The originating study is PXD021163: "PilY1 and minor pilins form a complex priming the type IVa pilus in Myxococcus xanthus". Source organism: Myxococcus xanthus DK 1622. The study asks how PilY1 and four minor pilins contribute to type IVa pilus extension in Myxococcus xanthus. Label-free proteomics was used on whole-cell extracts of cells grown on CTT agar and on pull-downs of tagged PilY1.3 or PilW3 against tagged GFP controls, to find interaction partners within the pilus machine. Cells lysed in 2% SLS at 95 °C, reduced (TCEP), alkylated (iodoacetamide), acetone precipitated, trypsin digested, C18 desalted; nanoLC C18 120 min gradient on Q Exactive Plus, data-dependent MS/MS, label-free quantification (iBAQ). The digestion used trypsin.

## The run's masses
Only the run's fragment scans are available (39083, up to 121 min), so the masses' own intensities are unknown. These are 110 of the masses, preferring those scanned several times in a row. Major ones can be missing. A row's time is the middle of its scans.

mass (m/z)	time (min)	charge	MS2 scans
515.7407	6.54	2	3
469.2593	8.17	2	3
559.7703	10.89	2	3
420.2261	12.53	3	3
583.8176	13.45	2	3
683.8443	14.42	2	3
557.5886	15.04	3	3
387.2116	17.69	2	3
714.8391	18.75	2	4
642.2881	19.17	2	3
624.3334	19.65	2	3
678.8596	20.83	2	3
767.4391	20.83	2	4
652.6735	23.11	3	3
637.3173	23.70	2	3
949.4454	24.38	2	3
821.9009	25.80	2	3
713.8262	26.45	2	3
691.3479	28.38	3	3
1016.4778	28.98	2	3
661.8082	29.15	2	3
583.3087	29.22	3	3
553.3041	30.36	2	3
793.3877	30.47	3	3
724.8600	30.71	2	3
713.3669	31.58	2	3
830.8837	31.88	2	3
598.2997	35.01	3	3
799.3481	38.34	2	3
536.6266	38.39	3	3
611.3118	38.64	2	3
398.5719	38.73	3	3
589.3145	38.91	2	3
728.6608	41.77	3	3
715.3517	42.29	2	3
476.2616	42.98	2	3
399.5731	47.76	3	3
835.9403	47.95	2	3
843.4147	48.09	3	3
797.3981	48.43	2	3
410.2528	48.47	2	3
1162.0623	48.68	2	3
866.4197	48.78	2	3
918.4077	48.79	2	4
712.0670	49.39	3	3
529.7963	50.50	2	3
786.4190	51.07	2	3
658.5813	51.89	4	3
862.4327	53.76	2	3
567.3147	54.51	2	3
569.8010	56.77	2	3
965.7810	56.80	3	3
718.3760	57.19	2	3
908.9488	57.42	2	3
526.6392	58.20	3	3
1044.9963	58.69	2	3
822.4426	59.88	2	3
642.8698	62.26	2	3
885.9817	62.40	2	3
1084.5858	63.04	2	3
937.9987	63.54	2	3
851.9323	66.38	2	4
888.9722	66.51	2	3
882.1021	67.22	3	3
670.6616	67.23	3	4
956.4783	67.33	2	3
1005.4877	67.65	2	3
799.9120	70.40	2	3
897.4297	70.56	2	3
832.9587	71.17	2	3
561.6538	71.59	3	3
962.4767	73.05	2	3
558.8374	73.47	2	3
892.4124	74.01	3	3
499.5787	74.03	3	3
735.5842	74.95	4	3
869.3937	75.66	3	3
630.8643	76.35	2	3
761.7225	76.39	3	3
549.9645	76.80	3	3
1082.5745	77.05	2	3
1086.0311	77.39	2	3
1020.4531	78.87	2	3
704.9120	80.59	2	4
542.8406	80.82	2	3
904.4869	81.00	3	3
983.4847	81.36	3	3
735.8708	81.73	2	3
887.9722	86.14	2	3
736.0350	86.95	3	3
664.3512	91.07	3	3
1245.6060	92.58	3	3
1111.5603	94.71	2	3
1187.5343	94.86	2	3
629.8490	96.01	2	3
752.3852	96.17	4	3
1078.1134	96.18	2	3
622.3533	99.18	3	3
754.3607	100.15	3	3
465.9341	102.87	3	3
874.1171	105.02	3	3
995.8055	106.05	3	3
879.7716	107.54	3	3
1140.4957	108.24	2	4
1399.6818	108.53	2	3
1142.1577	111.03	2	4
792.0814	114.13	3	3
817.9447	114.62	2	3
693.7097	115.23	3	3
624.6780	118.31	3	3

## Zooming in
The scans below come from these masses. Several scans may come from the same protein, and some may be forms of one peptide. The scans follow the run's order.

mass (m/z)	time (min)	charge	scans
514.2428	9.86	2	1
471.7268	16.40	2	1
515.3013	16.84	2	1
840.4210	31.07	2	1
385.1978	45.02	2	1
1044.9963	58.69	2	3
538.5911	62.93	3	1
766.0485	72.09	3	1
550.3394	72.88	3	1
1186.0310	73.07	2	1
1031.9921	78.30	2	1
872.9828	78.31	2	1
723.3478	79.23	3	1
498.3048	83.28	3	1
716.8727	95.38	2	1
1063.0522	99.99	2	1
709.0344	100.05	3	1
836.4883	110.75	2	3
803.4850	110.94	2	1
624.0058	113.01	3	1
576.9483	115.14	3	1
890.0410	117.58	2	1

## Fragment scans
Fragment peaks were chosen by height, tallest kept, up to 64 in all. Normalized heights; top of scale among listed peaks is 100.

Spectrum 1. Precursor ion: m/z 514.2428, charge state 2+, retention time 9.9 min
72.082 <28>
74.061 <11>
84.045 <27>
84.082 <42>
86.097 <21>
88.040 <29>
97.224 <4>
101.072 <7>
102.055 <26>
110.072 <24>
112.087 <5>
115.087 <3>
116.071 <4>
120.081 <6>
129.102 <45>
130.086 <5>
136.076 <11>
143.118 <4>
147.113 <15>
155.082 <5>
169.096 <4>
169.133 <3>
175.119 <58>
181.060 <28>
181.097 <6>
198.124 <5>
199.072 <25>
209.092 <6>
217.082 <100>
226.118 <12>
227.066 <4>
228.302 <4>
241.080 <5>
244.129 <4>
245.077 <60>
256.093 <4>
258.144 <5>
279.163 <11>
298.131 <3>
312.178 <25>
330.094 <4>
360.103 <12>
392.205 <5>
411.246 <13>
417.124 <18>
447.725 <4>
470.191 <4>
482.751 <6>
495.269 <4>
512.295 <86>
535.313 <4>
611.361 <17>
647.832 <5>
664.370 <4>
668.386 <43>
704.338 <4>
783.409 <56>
Shortlist:
  DEDGVTVHR, probability 99%
Source protein: Glycosyltransferase subfamily 4-like N-terminal domain-containing protein (MXAN_1033, Q1DDH9)
Ions assigned: [(72.082, "imm. V"), (74.061, "imm. T"), (84.045, "imm. E-H2O"), (88.040, "a1"), (102.055, "imm. E"), (110.072, "imm. H"), (112.087, "imm. R-NH3"), (175.119, "y1"), (217.082, "a2"), (227.066, "b2-H2O"), (245.077, "b2"), (258.144, "int GVT"), (312.178, "y2"), (360.103, "b3"), (392.205, "y7²⁺"), (411.246, "y3"), (417.124, "b4"), (447.725, "y8-H2O²⁺"), (495.269, "y4-NH3"), (512.295, "y4"), (611.361, "y5"), (668.386, "y6"), (783.409, "y7")]

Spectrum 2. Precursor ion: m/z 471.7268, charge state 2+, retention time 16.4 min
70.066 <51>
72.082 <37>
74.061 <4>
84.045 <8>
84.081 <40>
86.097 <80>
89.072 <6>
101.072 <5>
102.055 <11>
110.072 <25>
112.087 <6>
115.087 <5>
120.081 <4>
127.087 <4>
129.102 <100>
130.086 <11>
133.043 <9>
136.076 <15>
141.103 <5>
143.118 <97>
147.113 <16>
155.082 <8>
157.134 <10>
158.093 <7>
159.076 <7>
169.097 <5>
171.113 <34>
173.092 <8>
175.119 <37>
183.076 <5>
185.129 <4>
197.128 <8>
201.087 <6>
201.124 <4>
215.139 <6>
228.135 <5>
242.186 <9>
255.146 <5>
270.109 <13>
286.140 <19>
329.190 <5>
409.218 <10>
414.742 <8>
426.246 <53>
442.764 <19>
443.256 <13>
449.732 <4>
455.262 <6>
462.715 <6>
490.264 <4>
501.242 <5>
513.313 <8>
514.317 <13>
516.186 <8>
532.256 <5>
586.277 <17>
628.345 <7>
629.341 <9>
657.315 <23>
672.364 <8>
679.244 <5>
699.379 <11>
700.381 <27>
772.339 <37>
Shortlist:
  GLDAC[+57.0215]PGPR, probability 99%
Source protein: Glycosyltransferase subfamily 4-like N-terminal domain-containing protein (MXAN_1033, Q1DDH9)
Ions assigned: [(70.066, "imm. P"), (86.097, "imm. L/I"), (112.087, "imm. R-NH3"), (127.087, "int PG-CO"), (133.043, "imm. C(cam)"), (143.118, "a2"), (155.082, "int PG"), (158.093, "y1-NH3"), (171.113, "b2"), (175.119, "y1"), (255.146, "y2-NH3"), (286.140, "b3"), (329.190, "y3"), (409.218, "y4-NH3"), (426.246, "y4"), (586.277, "y5"), (657.315, "y6"), (772.339, "y7")]

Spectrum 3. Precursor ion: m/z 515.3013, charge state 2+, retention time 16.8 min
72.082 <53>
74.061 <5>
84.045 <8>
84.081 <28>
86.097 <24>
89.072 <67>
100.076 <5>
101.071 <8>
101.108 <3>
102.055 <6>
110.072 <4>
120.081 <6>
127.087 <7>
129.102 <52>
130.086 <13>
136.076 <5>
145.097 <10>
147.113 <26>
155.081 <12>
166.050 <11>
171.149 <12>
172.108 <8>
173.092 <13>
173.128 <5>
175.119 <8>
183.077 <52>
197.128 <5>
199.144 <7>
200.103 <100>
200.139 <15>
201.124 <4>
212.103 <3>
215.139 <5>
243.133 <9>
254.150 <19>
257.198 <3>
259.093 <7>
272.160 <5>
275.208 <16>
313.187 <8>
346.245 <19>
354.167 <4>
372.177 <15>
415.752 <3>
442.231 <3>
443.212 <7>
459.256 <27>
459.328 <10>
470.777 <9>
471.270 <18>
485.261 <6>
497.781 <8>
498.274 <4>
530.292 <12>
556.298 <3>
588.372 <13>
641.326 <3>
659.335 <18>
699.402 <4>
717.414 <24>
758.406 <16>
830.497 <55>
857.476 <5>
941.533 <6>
Shortlist:
  AQLEEIAKK, probability 99%
Source protein: Large ribosomal subunit protein uL11 (rplK, Q1D7U7)
Ions assigned: [(84.045, "imm. E-H2O"), (84.081, "imm. K-NH3"), (86.097, "imm. L/I"), (101.071, "imm. Q"), (101.108, "imm. K"), (102.055, "imm. E"), (129.102, "y1-H2O"), (130.086, "y1-NH3"), (147.113, "y1"), (172.108, "a2"), (183.077, "b2-NH3"), (200.103, "b2"), (200.139, "int AK"), (215.139, "int LE-CO"), (243.133, "int LE"), (257.198, "y2-H2O"), (259.093, "int EE"), (275.208, "y2"), (313.187, "b3"), (346.245, "y3"), (354.167, "int LEE-H2O"), (372.177, "int LEE"), (415.752, "y7²⁺"), (442.231, "b4"), (443.212, "int EEIA"), (459.328, "y4"), (470.777, "y8-H2O²⁺"), (471.270, "y8-NH3²⁺"), (485.261, "int LEEI"), (588.372, "y5"), (699.402, "y6-H2O"), (717.414, "y6"), (830.497, "y7"), (941.533, "y8-NH3")]

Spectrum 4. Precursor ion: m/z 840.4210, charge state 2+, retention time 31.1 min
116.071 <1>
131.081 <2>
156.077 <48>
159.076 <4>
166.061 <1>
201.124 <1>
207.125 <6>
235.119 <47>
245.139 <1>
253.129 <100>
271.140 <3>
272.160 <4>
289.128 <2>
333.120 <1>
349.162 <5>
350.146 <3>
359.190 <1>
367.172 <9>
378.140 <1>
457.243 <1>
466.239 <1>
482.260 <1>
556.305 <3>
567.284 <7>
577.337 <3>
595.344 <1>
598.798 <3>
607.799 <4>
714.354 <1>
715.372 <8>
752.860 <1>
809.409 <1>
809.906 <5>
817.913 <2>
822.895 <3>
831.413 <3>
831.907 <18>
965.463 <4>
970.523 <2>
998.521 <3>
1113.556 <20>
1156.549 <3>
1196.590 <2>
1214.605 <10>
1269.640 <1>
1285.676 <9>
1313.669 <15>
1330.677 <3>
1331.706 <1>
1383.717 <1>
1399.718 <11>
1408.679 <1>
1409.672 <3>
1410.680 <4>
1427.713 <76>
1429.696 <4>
Shortlist:
  SALSAERPSVDTVNPH, probability 99%
Source protein: Cobalamin-independent methionine synthase MetE C-terminal/archaeal domain-containing protein (MXAN_1973, Q1DAW5)
Ions assigned: [(131.081, "a2"), (156.077, "y1"), (159.076, "b2"), (201.124, "int LS"), (235.119, "y2-H2O"), (253.129, "y2"), (272.160, "b3"), (349.162, "y3-H2O"), (350.146, "y3-NH3"), (359.190, "b4"), (367.172, "y3"), (466.239, "y4"), (567.284, "y5"), (598.798, "b12-H2O²⁺"), (607.799, "b12²⁺"), (714.354, "b14²⁺"), (715.372, "b7"), (752.860, "y14-NH3²⁺"), (831.413, "parent-H2O²⁺"), (831.907, "parent-NH3²⁺"), (965.463, "y9"), (970.523, "a10"), (998.521, "b10"), (1113.556, "b11"), (1196.590, "b12-H2O"), (1214.605, "b12"), (1285.676, "a13"), (1313.669, "b13"), (1399.718, "a14"), (1408.679, "y13"), (1410.680, "b14-NH3"), (1427.713, "b14")]

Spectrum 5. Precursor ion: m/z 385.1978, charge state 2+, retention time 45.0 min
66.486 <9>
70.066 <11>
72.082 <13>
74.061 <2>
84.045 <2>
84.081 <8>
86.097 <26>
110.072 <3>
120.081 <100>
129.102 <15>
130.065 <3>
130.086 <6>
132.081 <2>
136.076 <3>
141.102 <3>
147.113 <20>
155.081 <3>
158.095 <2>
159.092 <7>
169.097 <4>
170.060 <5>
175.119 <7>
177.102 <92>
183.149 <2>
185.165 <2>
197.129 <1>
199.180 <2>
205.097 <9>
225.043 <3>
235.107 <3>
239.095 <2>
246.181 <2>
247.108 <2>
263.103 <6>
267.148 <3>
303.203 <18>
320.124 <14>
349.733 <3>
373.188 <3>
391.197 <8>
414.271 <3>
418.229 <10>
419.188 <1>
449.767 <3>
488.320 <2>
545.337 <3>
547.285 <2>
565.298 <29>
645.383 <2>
Shortlist:
  GFFDGVK, probability 99%
Source protein: Uncharacterized protein (MXAN_2433, Q1D9M0)
Ions assigned: [(72.082, "imm. V"), (84.081, "imm. K-NH3"), (120.081, "imm. F"), (129.102, "y1-H2O"), (130.086, "y1-NH3"), (147.113, "y1"), (177.102, "a2"), (205.097, "b2"), (235.107, "int FD-CO"), (246.181, "y2"), (263.103, "int FD"), (303.203, "y3"), (320.124, "int FDG"), (418.229, "y4"), (547.285, "y5-H2O"), (565.298, "y5")]

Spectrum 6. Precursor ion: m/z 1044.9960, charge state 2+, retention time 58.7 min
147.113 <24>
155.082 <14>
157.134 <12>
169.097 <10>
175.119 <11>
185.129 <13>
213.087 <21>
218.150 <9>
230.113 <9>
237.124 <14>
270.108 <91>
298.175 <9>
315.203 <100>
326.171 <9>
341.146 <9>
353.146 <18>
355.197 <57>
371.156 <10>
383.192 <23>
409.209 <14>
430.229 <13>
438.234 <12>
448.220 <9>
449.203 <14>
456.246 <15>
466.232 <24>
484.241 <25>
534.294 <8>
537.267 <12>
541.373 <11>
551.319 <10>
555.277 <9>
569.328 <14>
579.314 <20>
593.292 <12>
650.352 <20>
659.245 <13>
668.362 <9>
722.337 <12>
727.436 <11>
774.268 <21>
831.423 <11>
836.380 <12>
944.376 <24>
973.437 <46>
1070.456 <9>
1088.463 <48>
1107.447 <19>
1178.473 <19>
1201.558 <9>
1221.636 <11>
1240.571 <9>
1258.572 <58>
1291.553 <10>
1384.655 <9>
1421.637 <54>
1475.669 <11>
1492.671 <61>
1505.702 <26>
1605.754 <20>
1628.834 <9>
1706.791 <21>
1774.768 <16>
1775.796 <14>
Shortlist: not identified

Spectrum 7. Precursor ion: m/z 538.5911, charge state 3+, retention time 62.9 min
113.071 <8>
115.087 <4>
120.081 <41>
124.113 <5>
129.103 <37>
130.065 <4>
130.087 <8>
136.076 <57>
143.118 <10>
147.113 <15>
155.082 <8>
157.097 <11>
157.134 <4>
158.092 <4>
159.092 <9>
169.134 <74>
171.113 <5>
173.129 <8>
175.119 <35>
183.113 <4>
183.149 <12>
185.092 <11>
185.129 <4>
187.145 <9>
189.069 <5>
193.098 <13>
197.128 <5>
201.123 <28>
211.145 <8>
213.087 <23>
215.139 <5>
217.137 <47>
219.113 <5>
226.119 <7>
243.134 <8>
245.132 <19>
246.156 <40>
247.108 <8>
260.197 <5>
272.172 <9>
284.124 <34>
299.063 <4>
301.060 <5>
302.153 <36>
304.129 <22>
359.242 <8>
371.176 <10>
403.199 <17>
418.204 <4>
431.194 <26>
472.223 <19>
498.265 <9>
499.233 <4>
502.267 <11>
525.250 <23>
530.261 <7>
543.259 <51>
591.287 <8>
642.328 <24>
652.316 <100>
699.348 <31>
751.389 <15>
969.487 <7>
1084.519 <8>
Shortlist:
  LMGMPDAFVPHGDAR, probability 99%
Source protein: 1-deoxy-D-xylulose-5-phosphate synthase (dxs, Q1D3G4)
Ions assigned: [(120.081, "imm. F"), (158.092, "y1-NH3"), (175.119, "y1"), (217.137, "a2"), (245.132, "b2"), (246.156, "y2"), (284.124, "int PDA"), (302.153, "b3"), (418.204, "y4"), (431.194, "int PDAF"), (530.261, "int PDAFV"), (591.287, "y11²⁺"), (652.316, "y6"), (751.389, "y7"), (969.487, "y9"), (1084.519, "y10")]

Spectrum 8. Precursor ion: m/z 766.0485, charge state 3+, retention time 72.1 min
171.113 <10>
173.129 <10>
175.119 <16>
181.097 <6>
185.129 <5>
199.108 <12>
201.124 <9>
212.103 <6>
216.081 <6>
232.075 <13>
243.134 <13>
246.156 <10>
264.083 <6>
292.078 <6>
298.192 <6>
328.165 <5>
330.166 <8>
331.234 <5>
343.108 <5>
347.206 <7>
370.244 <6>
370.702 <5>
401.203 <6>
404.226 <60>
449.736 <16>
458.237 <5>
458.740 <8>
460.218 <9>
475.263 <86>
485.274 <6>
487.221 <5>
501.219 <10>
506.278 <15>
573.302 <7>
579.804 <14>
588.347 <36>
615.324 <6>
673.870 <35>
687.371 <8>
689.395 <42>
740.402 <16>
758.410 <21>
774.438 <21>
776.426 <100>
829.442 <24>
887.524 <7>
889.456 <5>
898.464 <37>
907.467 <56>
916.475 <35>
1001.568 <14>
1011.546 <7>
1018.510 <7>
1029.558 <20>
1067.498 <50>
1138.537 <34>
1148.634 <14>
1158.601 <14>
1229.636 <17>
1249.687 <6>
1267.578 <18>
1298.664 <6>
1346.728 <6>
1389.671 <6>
Shortlist:
  KIQDTTAASLEAC[+57.0215]MSTIAGTAR, probability 99%
Source protein: Large ribosomal subunit protein uL11 (rplK, Q1D7U7)
Ions assigned: [(173.129, "int SL-CO"), (175.119, "y1"), (201.124, "int SL"), (232.075, "int AC[+57.0215]"), (243.134, "int LE"), (246.156, "y2"), (264.083, "int C[+57.0215]M-CO"), (292.078, "int C[+57.0215]M"), (330.166, "int SLE"), (347.206, "y3"), (370.244, "b3"), (370.702, "b7-H2O²⁺"), (401.203, "int ASLE"), (404.226, "y4"), (449.736, "b9-H2O²⁺"), (458.237, "y5-NH3"), (458.740, "b9²⁺"), (475.263, "y5"), (485.274, "b4"), (506.278, "b10-H2O²⁺"), (579.804, "b11²⁺"), (588.347, "y6"), (615.324, "b12²⁺"), (687.371, "b6"), (689.395, "y7"), (758.410, "b7"), (776.426, "y8"), (829.442, "b8"), (889.456, "y9-H2O"), (898.464, "b9-H2O"), (907.467, "y9"), (916.475, "b9"), (1011.546, "b10-H2O"), (1029.558, "b10"), (1067.498, "y10"), (1138.537, "y11"), (1158.601, "b11"), (1229.636, "b12"), (1267.578, "y12"), (1389.671, "b13")]
Probably mixed in: LAPTFNISEQVALK (2+, m/z 765.93): b2 185.129, y3 331.234, y7 774.438, y8 887.524, y9 1001.568, y10 1148.634, y11 1249.687, y12 1346.728

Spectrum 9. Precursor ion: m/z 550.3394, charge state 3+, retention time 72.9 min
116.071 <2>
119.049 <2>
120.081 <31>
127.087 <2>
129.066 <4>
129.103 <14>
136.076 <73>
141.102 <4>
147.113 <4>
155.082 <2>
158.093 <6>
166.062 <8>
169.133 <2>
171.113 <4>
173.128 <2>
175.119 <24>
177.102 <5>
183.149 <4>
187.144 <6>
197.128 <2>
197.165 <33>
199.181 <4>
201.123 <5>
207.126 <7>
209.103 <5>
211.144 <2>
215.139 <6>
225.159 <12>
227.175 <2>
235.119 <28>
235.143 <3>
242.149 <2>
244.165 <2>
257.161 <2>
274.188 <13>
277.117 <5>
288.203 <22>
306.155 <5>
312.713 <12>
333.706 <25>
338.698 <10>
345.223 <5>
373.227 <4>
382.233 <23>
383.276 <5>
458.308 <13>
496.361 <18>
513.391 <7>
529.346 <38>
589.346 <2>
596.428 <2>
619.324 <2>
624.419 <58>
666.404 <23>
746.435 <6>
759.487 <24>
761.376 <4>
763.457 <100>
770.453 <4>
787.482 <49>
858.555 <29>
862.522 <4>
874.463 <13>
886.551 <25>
Shortlist:
  RLLLQYVPHALGLR, probability 99%
Source protein: Glycosyltransferase subfamily 4-like N-terminal domain-containing protein (MXAN_1033, Q1DDH9)
Ions assigned: [(127.087, "b2-NH3²⁺"), (136.076, "imm. Y"), (158.093, "y1-NH3"), (169.133, "int VP-CO"), (171.113, "int LG"), (175.119, "y1"), (197.128, "int VP"), (199.181, "int LL-CO"), (207.126, "int PH-CO"), (209.103, "int HA"), (227.175, "int LL"), (235.119, "int PH"), (242.149, "int LQ"), (288.203, "y2"), (306.155, "int PHA"), (312.713, "b5²⁺"), (333.706, "y6²⁺"), (345.223, "y3"), (382.233, "y7²⁺"), (383.276, "b3"), (458.308, "y4"), (496.361, "b4"), (529.346, "y5"), (589.346, "int PHALGL"), (596.428, "a5"), (624.419, "b5"), (666.404, "y6"), (746.435, "y7-NH3"), (759.487, "a6"), (763.457, "y7"), (770.453, "b6-NH3"), (787.482, "b6"), (858.555, "a7"), (862.522, "y8"), (886.551, "b7")]

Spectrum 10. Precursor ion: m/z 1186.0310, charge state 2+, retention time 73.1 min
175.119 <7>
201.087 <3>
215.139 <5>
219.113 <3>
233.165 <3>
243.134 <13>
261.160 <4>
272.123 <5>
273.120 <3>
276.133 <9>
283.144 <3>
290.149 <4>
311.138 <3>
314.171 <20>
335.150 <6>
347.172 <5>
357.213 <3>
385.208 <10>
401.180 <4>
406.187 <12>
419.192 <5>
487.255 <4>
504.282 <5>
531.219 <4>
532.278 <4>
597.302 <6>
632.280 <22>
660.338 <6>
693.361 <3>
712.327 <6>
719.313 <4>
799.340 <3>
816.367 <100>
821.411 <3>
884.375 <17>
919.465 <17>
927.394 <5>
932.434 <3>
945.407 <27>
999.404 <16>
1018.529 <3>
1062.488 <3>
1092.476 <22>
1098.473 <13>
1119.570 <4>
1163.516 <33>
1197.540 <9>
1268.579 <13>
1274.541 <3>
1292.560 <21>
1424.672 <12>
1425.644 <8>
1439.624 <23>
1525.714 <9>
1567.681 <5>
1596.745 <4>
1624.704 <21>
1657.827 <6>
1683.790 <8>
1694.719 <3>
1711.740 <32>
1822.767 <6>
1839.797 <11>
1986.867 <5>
Shortlist:
  LEAAFQSGQFEAFEPSPEAC[+57.0215]R, probability 90%
Source protein: Cobalamin-independent methionine synthase MetE C-terminal/archaeal domain-containing protein (MXAN_1973, Q1DAW5)
Ions assigned: [(175.119, "y1"), (201.087, "int EA"), (215.139, "a2"), (219.113, "int AF"), (243.134, "b2"), (272.123, "int EAA"), (273.120, "int QSG"), (276.133, "int FQ"), (290.149, "int AAF"), (314.171, "b3"), (335.150, "y2"), (347.172, "int AFQ"), (357.213, "a4"), (385.208, "b4"), (401.180, "int QSGQ"), (406.187, "y3"), (419.192, "int EAAF"), (504.282, "a5"), (532.278, "b5"), (632.280, "y5"), (660.338, "b6"), (719.313, "y6"), (799.340, "y7-NH3"), (816.367, "y7"), (927.394, "y8-H2O"), (945.407, "y8"), (1062.488, "b10-NH3"), (1092.476, "y9"), (1163.516, "y10"), (1274.541, "y11-H2O"), (1292.560, "y11"), (1439.624, "y12"), (1567.681, "y13"), (1624.704, "y14"), (1694.719, "y15-NH3"), (1711.740, "y15"), (1822.767, "y16-NH3"), (1839.797, "y16"), (1986.867, "y17")]

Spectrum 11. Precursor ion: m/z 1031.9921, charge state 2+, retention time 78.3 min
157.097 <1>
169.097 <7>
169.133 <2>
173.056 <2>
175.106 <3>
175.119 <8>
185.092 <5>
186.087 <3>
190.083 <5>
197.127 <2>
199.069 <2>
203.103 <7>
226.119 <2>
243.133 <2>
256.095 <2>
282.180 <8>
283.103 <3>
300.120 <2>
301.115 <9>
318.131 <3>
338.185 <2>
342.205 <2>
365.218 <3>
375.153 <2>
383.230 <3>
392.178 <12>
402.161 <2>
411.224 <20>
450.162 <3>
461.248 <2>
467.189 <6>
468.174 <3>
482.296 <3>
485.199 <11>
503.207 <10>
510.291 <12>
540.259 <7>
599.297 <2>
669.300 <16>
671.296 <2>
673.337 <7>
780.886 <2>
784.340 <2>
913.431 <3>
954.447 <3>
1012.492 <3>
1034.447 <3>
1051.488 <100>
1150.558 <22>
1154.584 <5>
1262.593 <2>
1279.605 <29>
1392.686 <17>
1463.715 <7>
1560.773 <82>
Shortlist:
  TTDGQPALEVPGLDEAMYR, probability 99%
Source protein: Cobalamin-independent methionine synthase MetE C-terminal/archaeal domain-containing protein (MXAN_1973, Q1DAW5)
Ions assigned: [(169.097, "int PA"), (169.133, "int VP-CO"), (173.056, "int DG"), (175.106, "a2"), (175.119, "y1"), (185.092, "b2-H2O"), (186.087, "int GQ"), (197.127, "int VP"), (203.103, "b2"), (226.119, "int QP"), (243.133, "int LE"), (282.180, "int PAL"), (300.120, "b3-H2O"), (301.115, "int DGQ"), (318.131, "b3"), (338.185, "y2"), (342.205, "int LEV"), (375.153, "b4"), (402.161, "int TDGQ"), (411.224, "int PALE"), (485.199, "b5-H2O"), (503.207, "b5"), (510.291, "int PALEV"), (540.259, "y4"), (669.300, "y5"), (671.296, "b7"), (780.886, "y14²⁺"), (784.340, "y6"), (913.431, "b9"), (954.447, "y8"), (1012.492, "b10"), (1034.447, "y9-NH3"), (1051.488, "y9"), (1150.558, "y10"), (1262.593, "y11-NH3"), (1279.605, "y11"), (1392.686, "y12"), (1463.715, "y13"), (1560.773, "y14")]

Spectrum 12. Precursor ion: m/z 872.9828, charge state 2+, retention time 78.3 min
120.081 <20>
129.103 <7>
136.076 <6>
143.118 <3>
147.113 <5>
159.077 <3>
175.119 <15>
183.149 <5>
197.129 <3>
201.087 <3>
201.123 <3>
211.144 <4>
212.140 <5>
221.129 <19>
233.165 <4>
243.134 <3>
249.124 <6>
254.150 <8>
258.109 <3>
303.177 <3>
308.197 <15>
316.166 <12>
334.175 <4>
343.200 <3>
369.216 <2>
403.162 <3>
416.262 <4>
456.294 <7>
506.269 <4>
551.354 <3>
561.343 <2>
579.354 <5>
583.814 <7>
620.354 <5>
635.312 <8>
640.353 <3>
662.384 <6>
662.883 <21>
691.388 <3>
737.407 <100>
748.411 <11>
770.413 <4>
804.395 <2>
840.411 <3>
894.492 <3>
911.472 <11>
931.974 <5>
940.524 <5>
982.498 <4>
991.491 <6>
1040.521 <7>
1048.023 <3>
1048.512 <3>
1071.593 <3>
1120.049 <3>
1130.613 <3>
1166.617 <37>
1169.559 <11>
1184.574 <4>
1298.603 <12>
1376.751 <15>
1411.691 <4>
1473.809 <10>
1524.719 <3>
Shortlist:
  GTLPPLPEGLGAGEAPLR, probability 99%
Source protein: 1-deoxy-D-xylulose-5-phosphate synthase (dxs, Q1D3G4)
Ions assigned: [(159.077, "b2"), (175.119, "y1"), (183.149, "int LP-CO"), (201.087, "int EA"), (211.144, "int LP"), (254.150, "b3-H2O"), (258.109, "int AGE"), (308.197, "int LPP"), (369.216, "b4"), (456.294, "y4"), (551.354, "a6"), (561.343, "b6-H2O"), (579.354, "b6"), (583.814, "y12²⁺"), (640.353, "y13²⁺"), (737.407, "y15²⁺"), (770.413, "y8"), (940.524, "y10"), (1166.617, "y12"), (1376.751, "y14"), (1473.809, "y15")]
Probably mixed in: VSFLEEEYGAGFIQR (2+, m/z 872.93): y2 303.177, b3 334.175, y3 416.262, y5 620.354, y6 691.388, y7 748.411, y8 911.472, y9 1040.521, y10 1169.559, y11 1298.603, y12 1411.691

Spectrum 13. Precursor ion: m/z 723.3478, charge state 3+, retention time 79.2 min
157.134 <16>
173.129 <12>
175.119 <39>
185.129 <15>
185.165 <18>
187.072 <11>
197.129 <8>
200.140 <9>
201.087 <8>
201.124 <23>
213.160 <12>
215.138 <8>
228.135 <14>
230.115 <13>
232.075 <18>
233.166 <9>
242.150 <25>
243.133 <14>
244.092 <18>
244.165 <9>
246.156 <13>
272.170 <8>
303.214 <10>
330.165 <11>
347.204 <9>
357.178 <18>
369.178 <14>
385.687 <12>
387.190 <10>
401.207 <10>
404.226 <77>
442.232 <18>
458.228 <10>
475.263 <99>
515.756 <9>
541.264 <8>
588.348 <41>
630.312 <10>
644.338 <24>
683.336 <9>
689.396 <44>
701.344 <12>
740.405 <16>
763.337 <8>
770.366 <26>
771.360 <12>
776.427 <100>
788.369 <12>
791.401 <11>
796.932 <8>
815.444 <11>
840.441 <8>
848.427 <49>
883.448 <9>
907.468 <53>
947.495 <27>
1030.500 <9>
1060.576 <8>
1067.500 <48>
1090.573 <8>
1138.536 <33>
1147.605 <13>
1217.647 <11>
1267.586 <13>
Relative to scan 8, this peptide measures about 128.10 Da lighter. Shared peaks include that scan's y5, y6, y7, y8, y9, y10, y11 and y12. Moved by the same mass: scan 8's b4 to 357.178 (b3 here), b7 to 630.312 (b6 here), b8 to 701.344 (b7 here), b11 to 1030.500 (b10 here).
Shortlist:
  IQDTTAASLEAC[+57.0215]MSTIAGTAR, probability 99%
Source protein: Large ribosomal subunit protein uL11 (rplK, Q1D7U7)
Ions assigned: [(157.134, "int IA-CO"), (173.129, "int SL-CO"), (175.119, "y1"), (185.129, "int IA"), (197.129, "int TI-H2O"), (201.087, "int EA"), (201.124, "int SL"), (215.138, "int TI"), (230.115, "int AAS"), (232.075, "int AC[+57.0215]"), (242.150, "b2"), (243.133, "int LE"), (244.092, "int QD"), (246.156, "y2"), (330.165, "int SLE"), (347.204, "y3"), (357.178, "b3"), (401.207, "int ASLE"), (404.226, "y4"), (458.228, "b4"), (475.263, "y5"), (541.264, "b5-H2O"), (588.348, "y6"), (630.312, "b6"), (683.336, "b7-H2O"), (689.396, "y7"), (701.344, "b7"), (770.366, "b8-H2O"), (771.360, "b8-NH3"), (776.427, "y8"), (883.448, "b9-H2O"), (907.468, "y9"), (1030.500, "b10"), (1067.500, "y10"), (1138.536, "y11"), (1267.586, "y12")]

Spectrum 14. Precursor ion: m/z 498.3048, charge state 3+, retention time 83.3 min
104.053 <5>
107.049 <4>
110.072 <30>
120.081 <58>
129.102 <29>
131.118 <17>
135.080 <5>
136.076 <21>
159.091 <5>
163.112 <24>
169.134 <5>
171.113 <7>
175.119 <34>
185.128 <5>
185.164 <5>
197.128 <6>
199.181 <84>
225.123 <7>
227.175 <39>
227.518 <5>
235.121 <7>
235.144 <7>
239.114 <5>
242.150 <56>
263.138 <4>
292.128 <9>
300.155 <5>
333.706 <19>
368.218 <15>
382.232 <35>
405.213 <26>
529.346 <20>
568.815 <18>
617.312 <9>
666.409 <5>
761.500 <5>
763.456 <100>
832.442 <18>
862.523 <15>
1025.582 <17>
Against scan 9, this peptide measures about 156.10 Da lighter. Recurring here: scan 9's y1, y5, y6, y6²⁺, y7, y7²⁺ and y8. Moved by the same mass: that scan's b3 to 227.175 (b2 here).
Shortlist:
  LLLQYVPHALGLR, probability 99%
Source protein: Glycosyltransferase subfamily 4-like N-terminal domain-containing protein (MXAN_1033, Q1DDH9)
Ions assigned: [(110.072, "imm. H"), (136.076, "imm. Y"), (169.134, "int VP-CO"), (171.113, "int LG"), (175.119, "y1"), (185.128, "int AL"), (197.128, "int VP"), (199.181, "a2"), (227.175, "b2"), (235.121, "int PH"), (235.144, "int YV-CO"), (242.150, "int LQ"), (263.138, "int YV"), (292.128, "int QY"), (333.706, "y6²⁺"), (382.232, "y7²⁺"), (405.213, "int LQY"), (529.346, "y5"), (568.815, "y10-NH3²⁺"), (666.409, "y6"), (763.456, "y7"), (862.523, "y8"), (1025.582, "y9")]

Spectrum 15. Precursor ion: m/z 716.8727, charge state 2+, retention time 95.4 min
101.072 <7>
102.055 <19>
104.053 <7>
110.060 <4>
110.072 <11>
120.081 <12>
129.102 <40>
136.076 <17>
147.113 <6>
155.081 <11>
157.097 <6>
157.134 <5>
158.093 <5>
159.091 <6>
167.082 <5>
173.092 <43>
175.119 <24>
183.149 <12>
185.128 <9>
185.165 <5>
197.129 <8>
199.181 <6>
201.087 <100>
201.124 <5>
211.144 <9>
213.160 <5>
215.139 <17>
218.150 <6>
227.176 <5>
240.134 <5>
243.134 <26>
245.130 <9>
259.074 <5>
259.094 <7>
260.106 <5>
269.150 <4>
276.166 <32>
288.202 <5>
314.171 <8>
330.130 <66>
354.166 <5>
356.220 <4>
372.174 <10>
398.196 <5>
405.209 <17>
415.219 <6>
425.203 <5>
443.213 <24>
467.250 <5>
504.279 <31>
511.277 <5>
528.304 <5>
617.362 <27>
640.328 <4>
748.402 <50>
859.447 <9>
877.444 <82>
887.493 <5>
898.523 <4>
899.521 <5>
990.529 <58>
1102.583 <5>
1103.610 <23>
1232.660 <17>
Shortlist:
  AEELLEMLVETR, probability 99%
Source protein: Uncharacterized protein (MXAN_2433, Q1D9M0)
Ions assigned: [(102.055, "imm. E"), (104.053, "imm. M"), (158.093, "y1-NH3"), (173.092, "a2"), (175.119, "y1"), (185.165, "int LV-CO"), (199.181, "int LL-CO"), (201.087, "b2"), (213.160, "int LV"), (215.139, "int EL-CO"), (227.176, "int LL"), (243.134, "int EL"), (245.130, "int ML"), (259.094, "int EE"), (276.166, "y2"), (330.130, "b3"), (354.166, "int EEL-H2O"), (356.220, "int ELL"), (372.174, "int EEL"), (405.209, "y3"), (415.219, "a4"), (425.203, "b4-H2O"), (443.213, "b4"), (504.279, "y4"), (617.362, "y5"), (748.402, "y6"), (877.444, "y7"), (990.529, "y8"), (1103.610, "y9"), (1232.660, "y10")]

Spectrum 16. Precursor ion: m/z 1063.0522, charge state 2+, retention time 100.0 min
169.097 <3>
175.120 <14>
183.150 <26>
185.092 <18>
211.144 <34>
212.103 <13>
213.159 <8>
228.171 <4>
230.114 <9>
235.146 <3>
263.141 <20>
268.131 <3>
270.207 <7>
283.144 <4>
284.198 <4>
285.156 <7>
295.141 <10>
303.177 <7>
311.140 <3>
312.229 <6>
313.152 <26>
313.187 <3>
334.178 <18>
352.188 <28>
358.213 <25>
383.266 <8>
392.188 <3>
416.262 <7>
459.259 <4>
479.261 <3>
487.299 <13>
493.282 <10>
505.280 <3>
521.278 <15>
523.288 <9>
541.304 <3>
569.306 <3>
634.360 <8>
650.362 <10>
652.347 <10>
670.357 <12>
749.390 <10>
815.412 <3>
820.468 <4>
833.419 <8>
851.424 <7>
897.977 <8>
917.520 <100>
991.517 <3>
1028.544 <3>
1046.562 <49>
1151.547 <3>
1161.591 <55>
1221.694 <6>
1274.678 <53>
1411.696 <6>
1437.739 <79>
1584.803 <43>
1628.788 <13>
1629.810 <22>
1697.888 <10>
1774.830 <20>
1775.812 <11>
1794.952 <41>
Shortlist:
  AGTTPLFYLDEPGLYALQR, probability 99%
Source protein: Cobalamin-independent methionine synthase MetE C-terminal/archaeal domain-containing protein (MXAN_1973, Q1DAW5)
Ions assigned: [(175.120, "y1"), (183.150, "int PL-CO"), (211.144, "int PL"), (212.103, "b3-H2O"), (230.114, "b3"), (283.144, "int FY-CO"), (303.177, "y2"), (311.140, "int FY"), (313.152, "b4-H2O"), (313.187, "int ALQ"), (334.178, "int GLY"), (358.213, "int PLF"), (416.262, "y3"), (459.259, "int TPLF"), (487.299, "y4"), (521.278, "int PLFY"), (523.288, "b6-H2O"), (634.360, "int PLFYL"), (650.362, "y5"), (670.357, "b7-H2O"), (749.390, "int PLFYLD"), (820.468, "y7"), (833.419, "b8-H2O"), (851.424, "b8"), (897.977, "y15²⁺"), (917.520, "y8"), (1028.544, "y9-H2O"), (1046.562, "y9"), (1161.591, "y10"), (1274.678, "y11"), (1437.739, "y12"), (1584.803, "y13"), (1697.888, "y14"), (1794.952, "y15")]

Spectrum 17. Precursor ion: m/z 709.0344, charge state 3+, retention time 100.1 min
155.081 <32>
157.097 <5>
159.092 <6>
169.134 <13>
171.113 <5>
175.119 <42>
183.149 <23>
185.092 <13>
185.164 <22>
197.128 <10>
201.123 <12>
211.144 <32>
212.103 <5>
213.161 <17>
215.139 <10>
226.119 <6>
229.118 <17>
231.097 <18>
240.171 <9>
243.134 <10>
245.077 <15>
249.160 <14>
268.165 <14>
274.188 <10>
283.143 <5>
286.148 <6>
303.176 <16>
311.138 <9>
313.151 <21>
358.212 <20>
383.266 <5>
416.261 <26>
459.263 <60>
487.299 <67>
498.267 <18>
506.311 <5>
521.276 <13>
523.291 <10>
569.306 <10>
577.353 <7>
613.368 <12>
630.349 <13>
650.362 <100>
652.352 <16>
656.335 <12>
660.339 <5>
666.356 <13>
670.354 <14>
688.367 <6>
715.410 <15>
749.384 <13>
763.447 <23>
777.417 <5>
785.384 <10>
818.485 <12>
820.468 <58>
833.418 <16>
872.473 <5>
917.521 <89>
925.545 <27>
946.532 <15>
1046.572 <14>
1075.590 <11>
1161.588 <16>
The same neutral mass as scan 16, at another charge and at about the same time. Recurring here: that scan's y2, y3, y4, y5, y7, y8, y9 and y10.
Shortlist:
  AGTTPLFYLDEPGLYALQR, probability 99%
Source protein: Cobalamin-independent methionine synthase MetE C-terminal/archaeal domain-containing protein (MXAN_1973, Q1DAW5)
Ions assigned: [(155.081, "int PG"), (171.113, "int GL"), (175.119, "y1"), (183.149, "int PL-CO"), (201.123, "int LD-CO"), (211.144, "int PL"), (212.103, "b3-H2O"), (229.118, "int LD"), (245.077, "int DE"), (268.165, "int PGL"), (283.143, "int FY-CO"), (286.148, "y2-NH3"), (303.176, "y2"), (311.138, "int FY"), (313.151, "b4-H2O"), (358.212, "int PLF"), (416.261, "y3"), (459.263, "y8²⁺"), (487.299, "y4"), (521.276, "int PLFY"), (523.291, "b6-H2O"), (650.362, "y5"), (670.354, "b7-H2O"), (688.367, "b7"), (749.384, "int PLFYLD"), (763.447, "y6"), (820.468, "y7"), (833.418, "b8-H2O"), (917.521, "y8"), (1046.572, "y9"), (1161.588, "y10")]

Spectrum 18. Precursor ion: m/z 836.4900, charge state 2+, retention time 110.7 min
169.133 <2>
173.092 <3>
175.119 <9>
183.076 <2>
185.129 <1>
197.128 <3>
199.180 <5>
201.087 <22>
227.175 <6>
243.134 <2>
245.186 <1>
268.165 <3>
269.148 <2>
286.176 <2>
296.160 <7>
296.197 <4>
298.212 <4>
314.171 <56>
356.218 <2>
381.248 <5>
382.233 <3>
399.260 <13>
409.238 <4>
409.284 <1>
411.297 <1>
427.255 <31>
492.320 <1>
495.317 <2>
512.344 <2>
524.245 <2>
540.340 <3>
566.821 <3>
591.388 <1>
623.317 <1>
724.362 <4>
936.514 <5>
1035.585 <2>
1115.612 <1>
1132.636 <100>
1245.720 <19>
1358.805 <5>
Shortlist:
  EALIIPVVITVYADR, probability 99%
Source protein: Large ribosomal subunit protein uL11 (rplK, Q1D7U7)
Ions assigned: [(169.133, "int PV-CO"), (173.092, "a2"), (175.119, "y1"), (183.076, "b2-H2O"), (185.129, "int AL"), (197.128, "int PV"), (199.180, "int LI-CO"), (201.087, "b2"), (227.175, "int LI"), (286.176, "a3"), (296.160, "b3-H2O"), (296.197, "int PVV"), (298.212, "int ALI"), (314.171, "b3"), (399.260, "a4"), (409.284, "int IPVV"), (411.297, "int ALII"), (427.255, "b4"), (512.344, "a5"), (524.245, "y4"), (540.340, "b5"), (566.821, "y10²⁺"), (623.317, "y5"), (724.362, "y6"), (936.514, "y8"), (1035.585, "y9"), (1115.612, "y10-NH3"), (1132.636, "y10"), (1245.720, "y11"), (1358.805, "y12")]

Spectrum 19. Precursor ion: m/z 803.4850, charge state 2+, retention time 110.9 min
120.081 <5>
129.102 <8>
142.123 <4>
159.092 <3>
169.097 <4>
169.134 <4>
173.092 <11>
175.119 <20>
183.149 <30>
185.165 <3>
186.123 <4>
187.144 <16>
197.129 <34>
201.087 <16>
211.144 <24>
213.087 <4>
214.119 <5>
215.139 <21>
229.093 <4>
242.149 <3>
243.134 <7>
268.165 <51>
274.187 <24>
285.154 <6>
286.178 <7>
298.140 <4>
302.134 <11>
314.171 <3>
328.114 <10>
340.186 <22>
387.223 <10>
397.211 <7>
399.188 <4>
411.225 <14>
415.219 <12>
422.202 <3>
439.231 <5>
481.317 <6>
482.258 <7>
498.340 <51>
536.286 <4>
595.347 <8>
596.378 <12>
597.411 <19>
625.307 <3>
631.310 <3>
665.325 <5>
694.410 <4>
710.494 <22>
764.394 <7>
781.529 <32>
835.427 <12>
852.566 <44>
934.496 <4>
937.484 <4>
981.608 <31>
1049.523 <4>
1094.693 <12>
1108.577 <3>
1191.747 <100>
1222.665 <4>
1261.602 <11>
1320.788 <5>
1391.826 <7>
Shortlist:
  LTAEPLEAALVPLLR, probability 99%
Source protein: Glycosyltransferase subfamily 4-like N-terminal domain-containing protein (MXAN_1033, Q1DDH9)
Ions assigned: [(173.092, "int TA"), (175.119, "y1"), (183.149, "int PL-CO"), (187.144, "a2"), (197.129, "b2-H2O"), (201.087, "int AE"), (211.144, "int PL"), (215.139, "b2"), (243.134, "int LE"), (268.165, "b3-H2O"), (286.178, "b3"), (298.140, "int AEP"), (302.134, "int TAE"), (314.171, "int LEA"), (340.186, "int EPL"), (387.223, "a4"), (397.211, "b4-H2O"), (399.188, "int TAEP"), (411.225, "int AEPL"), (415.219, "b4"), (481.317, "y4-NH3"), (482.258, "int PLEAA"), (498.340, "y4"), (595.347, "int PLEAAL"), (596.378, "y11²⁺"), (597.411, "y5"), (710.494, "y6"), (781.529, "y7"), (852.566, "y8"), (981.608, "y9"), (1094.693, "y10"), (1191.747, "y11"), (1320.788, "y12"), (1391.826, "y13")]

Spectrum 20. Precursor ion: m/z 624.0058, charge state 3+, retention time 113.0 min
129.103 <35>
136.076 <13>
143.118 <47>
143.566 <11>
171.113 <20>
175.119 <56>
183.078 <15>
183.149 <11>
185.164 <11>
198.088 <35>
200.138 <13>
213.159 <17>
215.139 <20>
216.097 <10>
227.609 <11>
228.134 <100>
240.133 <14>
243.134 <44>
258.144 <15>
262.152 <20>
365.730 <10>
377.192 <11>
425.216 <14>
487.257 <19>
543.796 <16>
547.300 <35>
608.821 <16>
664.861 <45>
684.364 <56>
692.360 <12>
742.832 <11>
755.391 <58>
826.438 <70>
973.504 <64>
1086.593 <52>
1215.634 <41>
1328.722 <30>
Shortlist:
  GGLGSAVLELFAAHGLMAR, probability 99%
Source protein: 1-deoxy-D-xylulose-5-phosphate synthase (dxs, Q1D3G4)
Ions assigned: [(143.118, "int GL-CO"), (171.113, "int GL"), (175.119, "y1"), (185.164, "int VL-CO"), (198.088, "int GSA-H2O"), (200.138, "a3"), (213.159, "int VL"), (215.139, "int LE-CO"), (216.097, "int GSA"), (228.134, "b3"), (240.133, "int LGS-H2O"), (243.134, "int LE"), (258.144, "int LGS"), (377.192, "y3"), (425.216, "b6-H2O"), (487.257, "y9²⁺"), (543.796, "y10²⁺"), (547.300, "y5"), (664.861, "y12²⁺"), (684.364, "y6"), (755.391, "y7"), (826.438, "y8"), (973.504, "y9"), (1086.593, "y10"), (1215.634, "y11"), (1328.722, "y12")]

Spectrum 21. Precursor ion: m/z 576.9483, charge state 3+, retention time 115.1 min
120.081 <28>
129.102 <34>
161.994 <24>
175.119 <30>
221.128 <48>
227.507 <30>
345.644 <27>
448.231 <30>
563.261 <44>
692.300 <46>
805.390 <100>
Shortlist:
  TFSEAFAAVLEDAMAR, probability 90%
Source protein: 1-deoxy-D-xylulose-5-phosphate synthase (dxs, Q1D3G4)
Ions assigned: [(120.081, "imm. F"), (175.119, "y1"), (221.128, "a2"), (448.231, "y4"), (563.261, "y5"), (692.300, "y6"), (805.390, "y7")]

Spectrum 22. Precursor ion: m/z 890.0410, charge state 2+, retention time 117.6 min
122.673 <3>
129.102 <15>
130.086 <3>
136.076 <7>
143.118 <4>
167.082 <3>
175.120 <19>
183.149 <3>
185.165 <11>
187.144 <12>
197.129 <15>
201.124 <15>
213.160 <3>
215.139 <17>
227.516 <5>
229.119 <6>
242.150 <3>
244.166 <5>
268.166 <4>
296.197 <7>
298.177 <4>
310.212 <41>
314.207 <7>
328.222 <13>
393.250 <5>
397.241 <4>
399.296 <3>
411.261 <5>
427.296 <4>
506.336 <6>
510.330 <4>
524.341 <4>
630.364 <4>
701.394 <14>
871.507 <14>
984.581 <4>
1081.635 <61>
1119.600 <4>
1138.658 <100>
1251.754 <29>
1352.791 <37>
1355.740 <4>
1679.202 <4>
Shortlist:
  LTLVTLGPLGIAALEAAR, probability 99%
Source protein: 1-deoxy-D-xylulose-5-phosphate synthase (dxs, Q1D3G4)
Ions assigned: [(175.120, "y1"), (185.165, "int LV-CO"), (187.144, "a2"), (197.129, "b2-H2O"), (201.124, "int VT"), (213.160, "int LV"), (215.139, "b2"), (242.150, "int GIA"), (268.166, "int LGP"), (296.197, "int TLV-H2O"), (310.212, "b3-H2O"), (314.207, "int TLV"), (328.222, "b3"), (399.296, "a4"), (427.296, "b4"), (510.330, "b5-H2O"), (630.364, "y6"), (701.394, "y7"), (871.507, "y9"), (984.581, "y10"), (1081.635, "y11"), (1138.658, "y12"), (1251.754, "y13"), (1352.791, "y14")]

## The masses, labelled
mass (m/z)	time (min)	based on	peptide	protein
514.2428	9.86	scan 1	DEDGVTVHR	Glycosyltransferase subfamily 4-like N-terminal domain-containing protein (Q1DDH9)
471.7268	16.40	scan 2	GLDAC[+57.0215]PGPR	Glycosyltransferase subfamily 4-like N-terminal domain-containing protein (Q1DDH9)
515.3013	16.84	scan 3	AQLEEIAKK	rplK
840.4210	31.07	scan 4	SALSAERPSVDTVNPH	Cobalamin-independent methionine synthase MetE C-terminal/archaeal domain-containing protein (Q1DAW5)
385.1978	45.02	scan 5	GFFDGVK	Uncharacterized protein (Q1D9M0)
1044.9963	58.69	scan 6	unknown	-
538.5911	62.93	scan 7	LMGMPDAFVPHGDAR	dxs
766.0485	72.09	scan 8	KIQDTTAASLEAC[+57.0215]MSTIAGTAR	rplK
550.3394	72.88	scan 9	RLLLQYVPHALGLR	Glycosyltransferase subfamily 4-like N-terminal domain-containing protein (Q1DDH9)
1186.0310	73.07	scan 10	LEAAFQSGQFEAFEPSPEAC[+57.0215]R	Cobalamin-independent methionine synthase MetE C-terminal/archaeal domain-containing protein (Q1DAW5)
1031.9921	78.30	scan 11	TTDGQPALEVPGLDEAMYR	Cobalamin-independent methionine synthase MetE C-terminal/archaeal domain-containing protein (Q1DAW5)
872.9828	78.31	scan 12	GTLPPLPEGLGAGEAPLR	dxs
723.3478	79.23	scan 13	IQDTTAASLEAC[+57.0215]MSTIAGTAR	rplK
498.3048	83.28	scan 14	LLLQYVPHALGLR	Glycosyltransferase subfamily 4-like N-terminal domain-containing protein (Q1DDH9)
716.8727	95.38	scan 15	AEELLEMLVETR	Uncharacterized protein (Q1D9M0)
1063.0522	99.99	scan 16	AGTTPLFYLDEPGLYALQR	Cobalamin-independent methionine synthase MetE C-terminal/archaeal domain-containing protein (Q1DAW5)
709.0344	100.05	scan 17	AGTTPLFYLDEPGLYALQR	Cobalamin-independent methionine synthase MetE C-terminal/archaeal domain-containing protein (Q1DAW5)
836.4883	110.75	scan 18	EALIIPVVITVYADR	rplK
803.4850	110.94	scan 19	LTAEPLEAALVPLLR	Glycosyltransferase subfamily 4-like N-terminal domain-containing protein (Q1DDH9)
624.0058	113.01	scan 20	GGLGSAVLELFAAHGLMAR	dxs
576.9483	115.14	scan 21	TFSEAFAAVLEDAMAR	dxs
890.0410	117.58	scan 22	LTLVTLGPLGIAALEAAR	dxs

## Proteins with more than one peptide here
- Scans 1, 2, 9, 14 and 19: 5 peptides of Glycosyltransferase subfamily 4-like N-terminal domain-containing protein (MXAN_1033, Q1DDH9). These scans cover residues 54-62, 78-100 and 217-231 of its 382 residues.
- Scans 3, 8, 13 and 18: 4 peptides of Large ribosomal subunit protein uL11 (rplK, Q1D7U7). These scans cover residues 51-65 and 110-140 of its 148 residues.
- Scans 4, 10, 11, 16 and 17: 4 peptides of Cobalamin-independent methionine synthase MetE C-terminal/archaeal domain-containing protein (MXAN_1973, Q1DAW5). These scans cover residues 93-113, 146-164, 180-198 and 348-363 of its 363 residues.
- Scans 5 and 15: 2 peptides of Uncharacterized protein (MXAN_2433, Q1D9M0). These scans cover residues 45-51 and 75-86 of its 100 residues.
- Scans 7, 12, 20, 21 and 22: 5 peptides of 1-deoxy-D-xylulose-5-phosphate synthase (dxs, Q1D3G4). These scans cover residues 277-292, 435-452, 465-482, 522-540 and 543-557 of its 583 residues.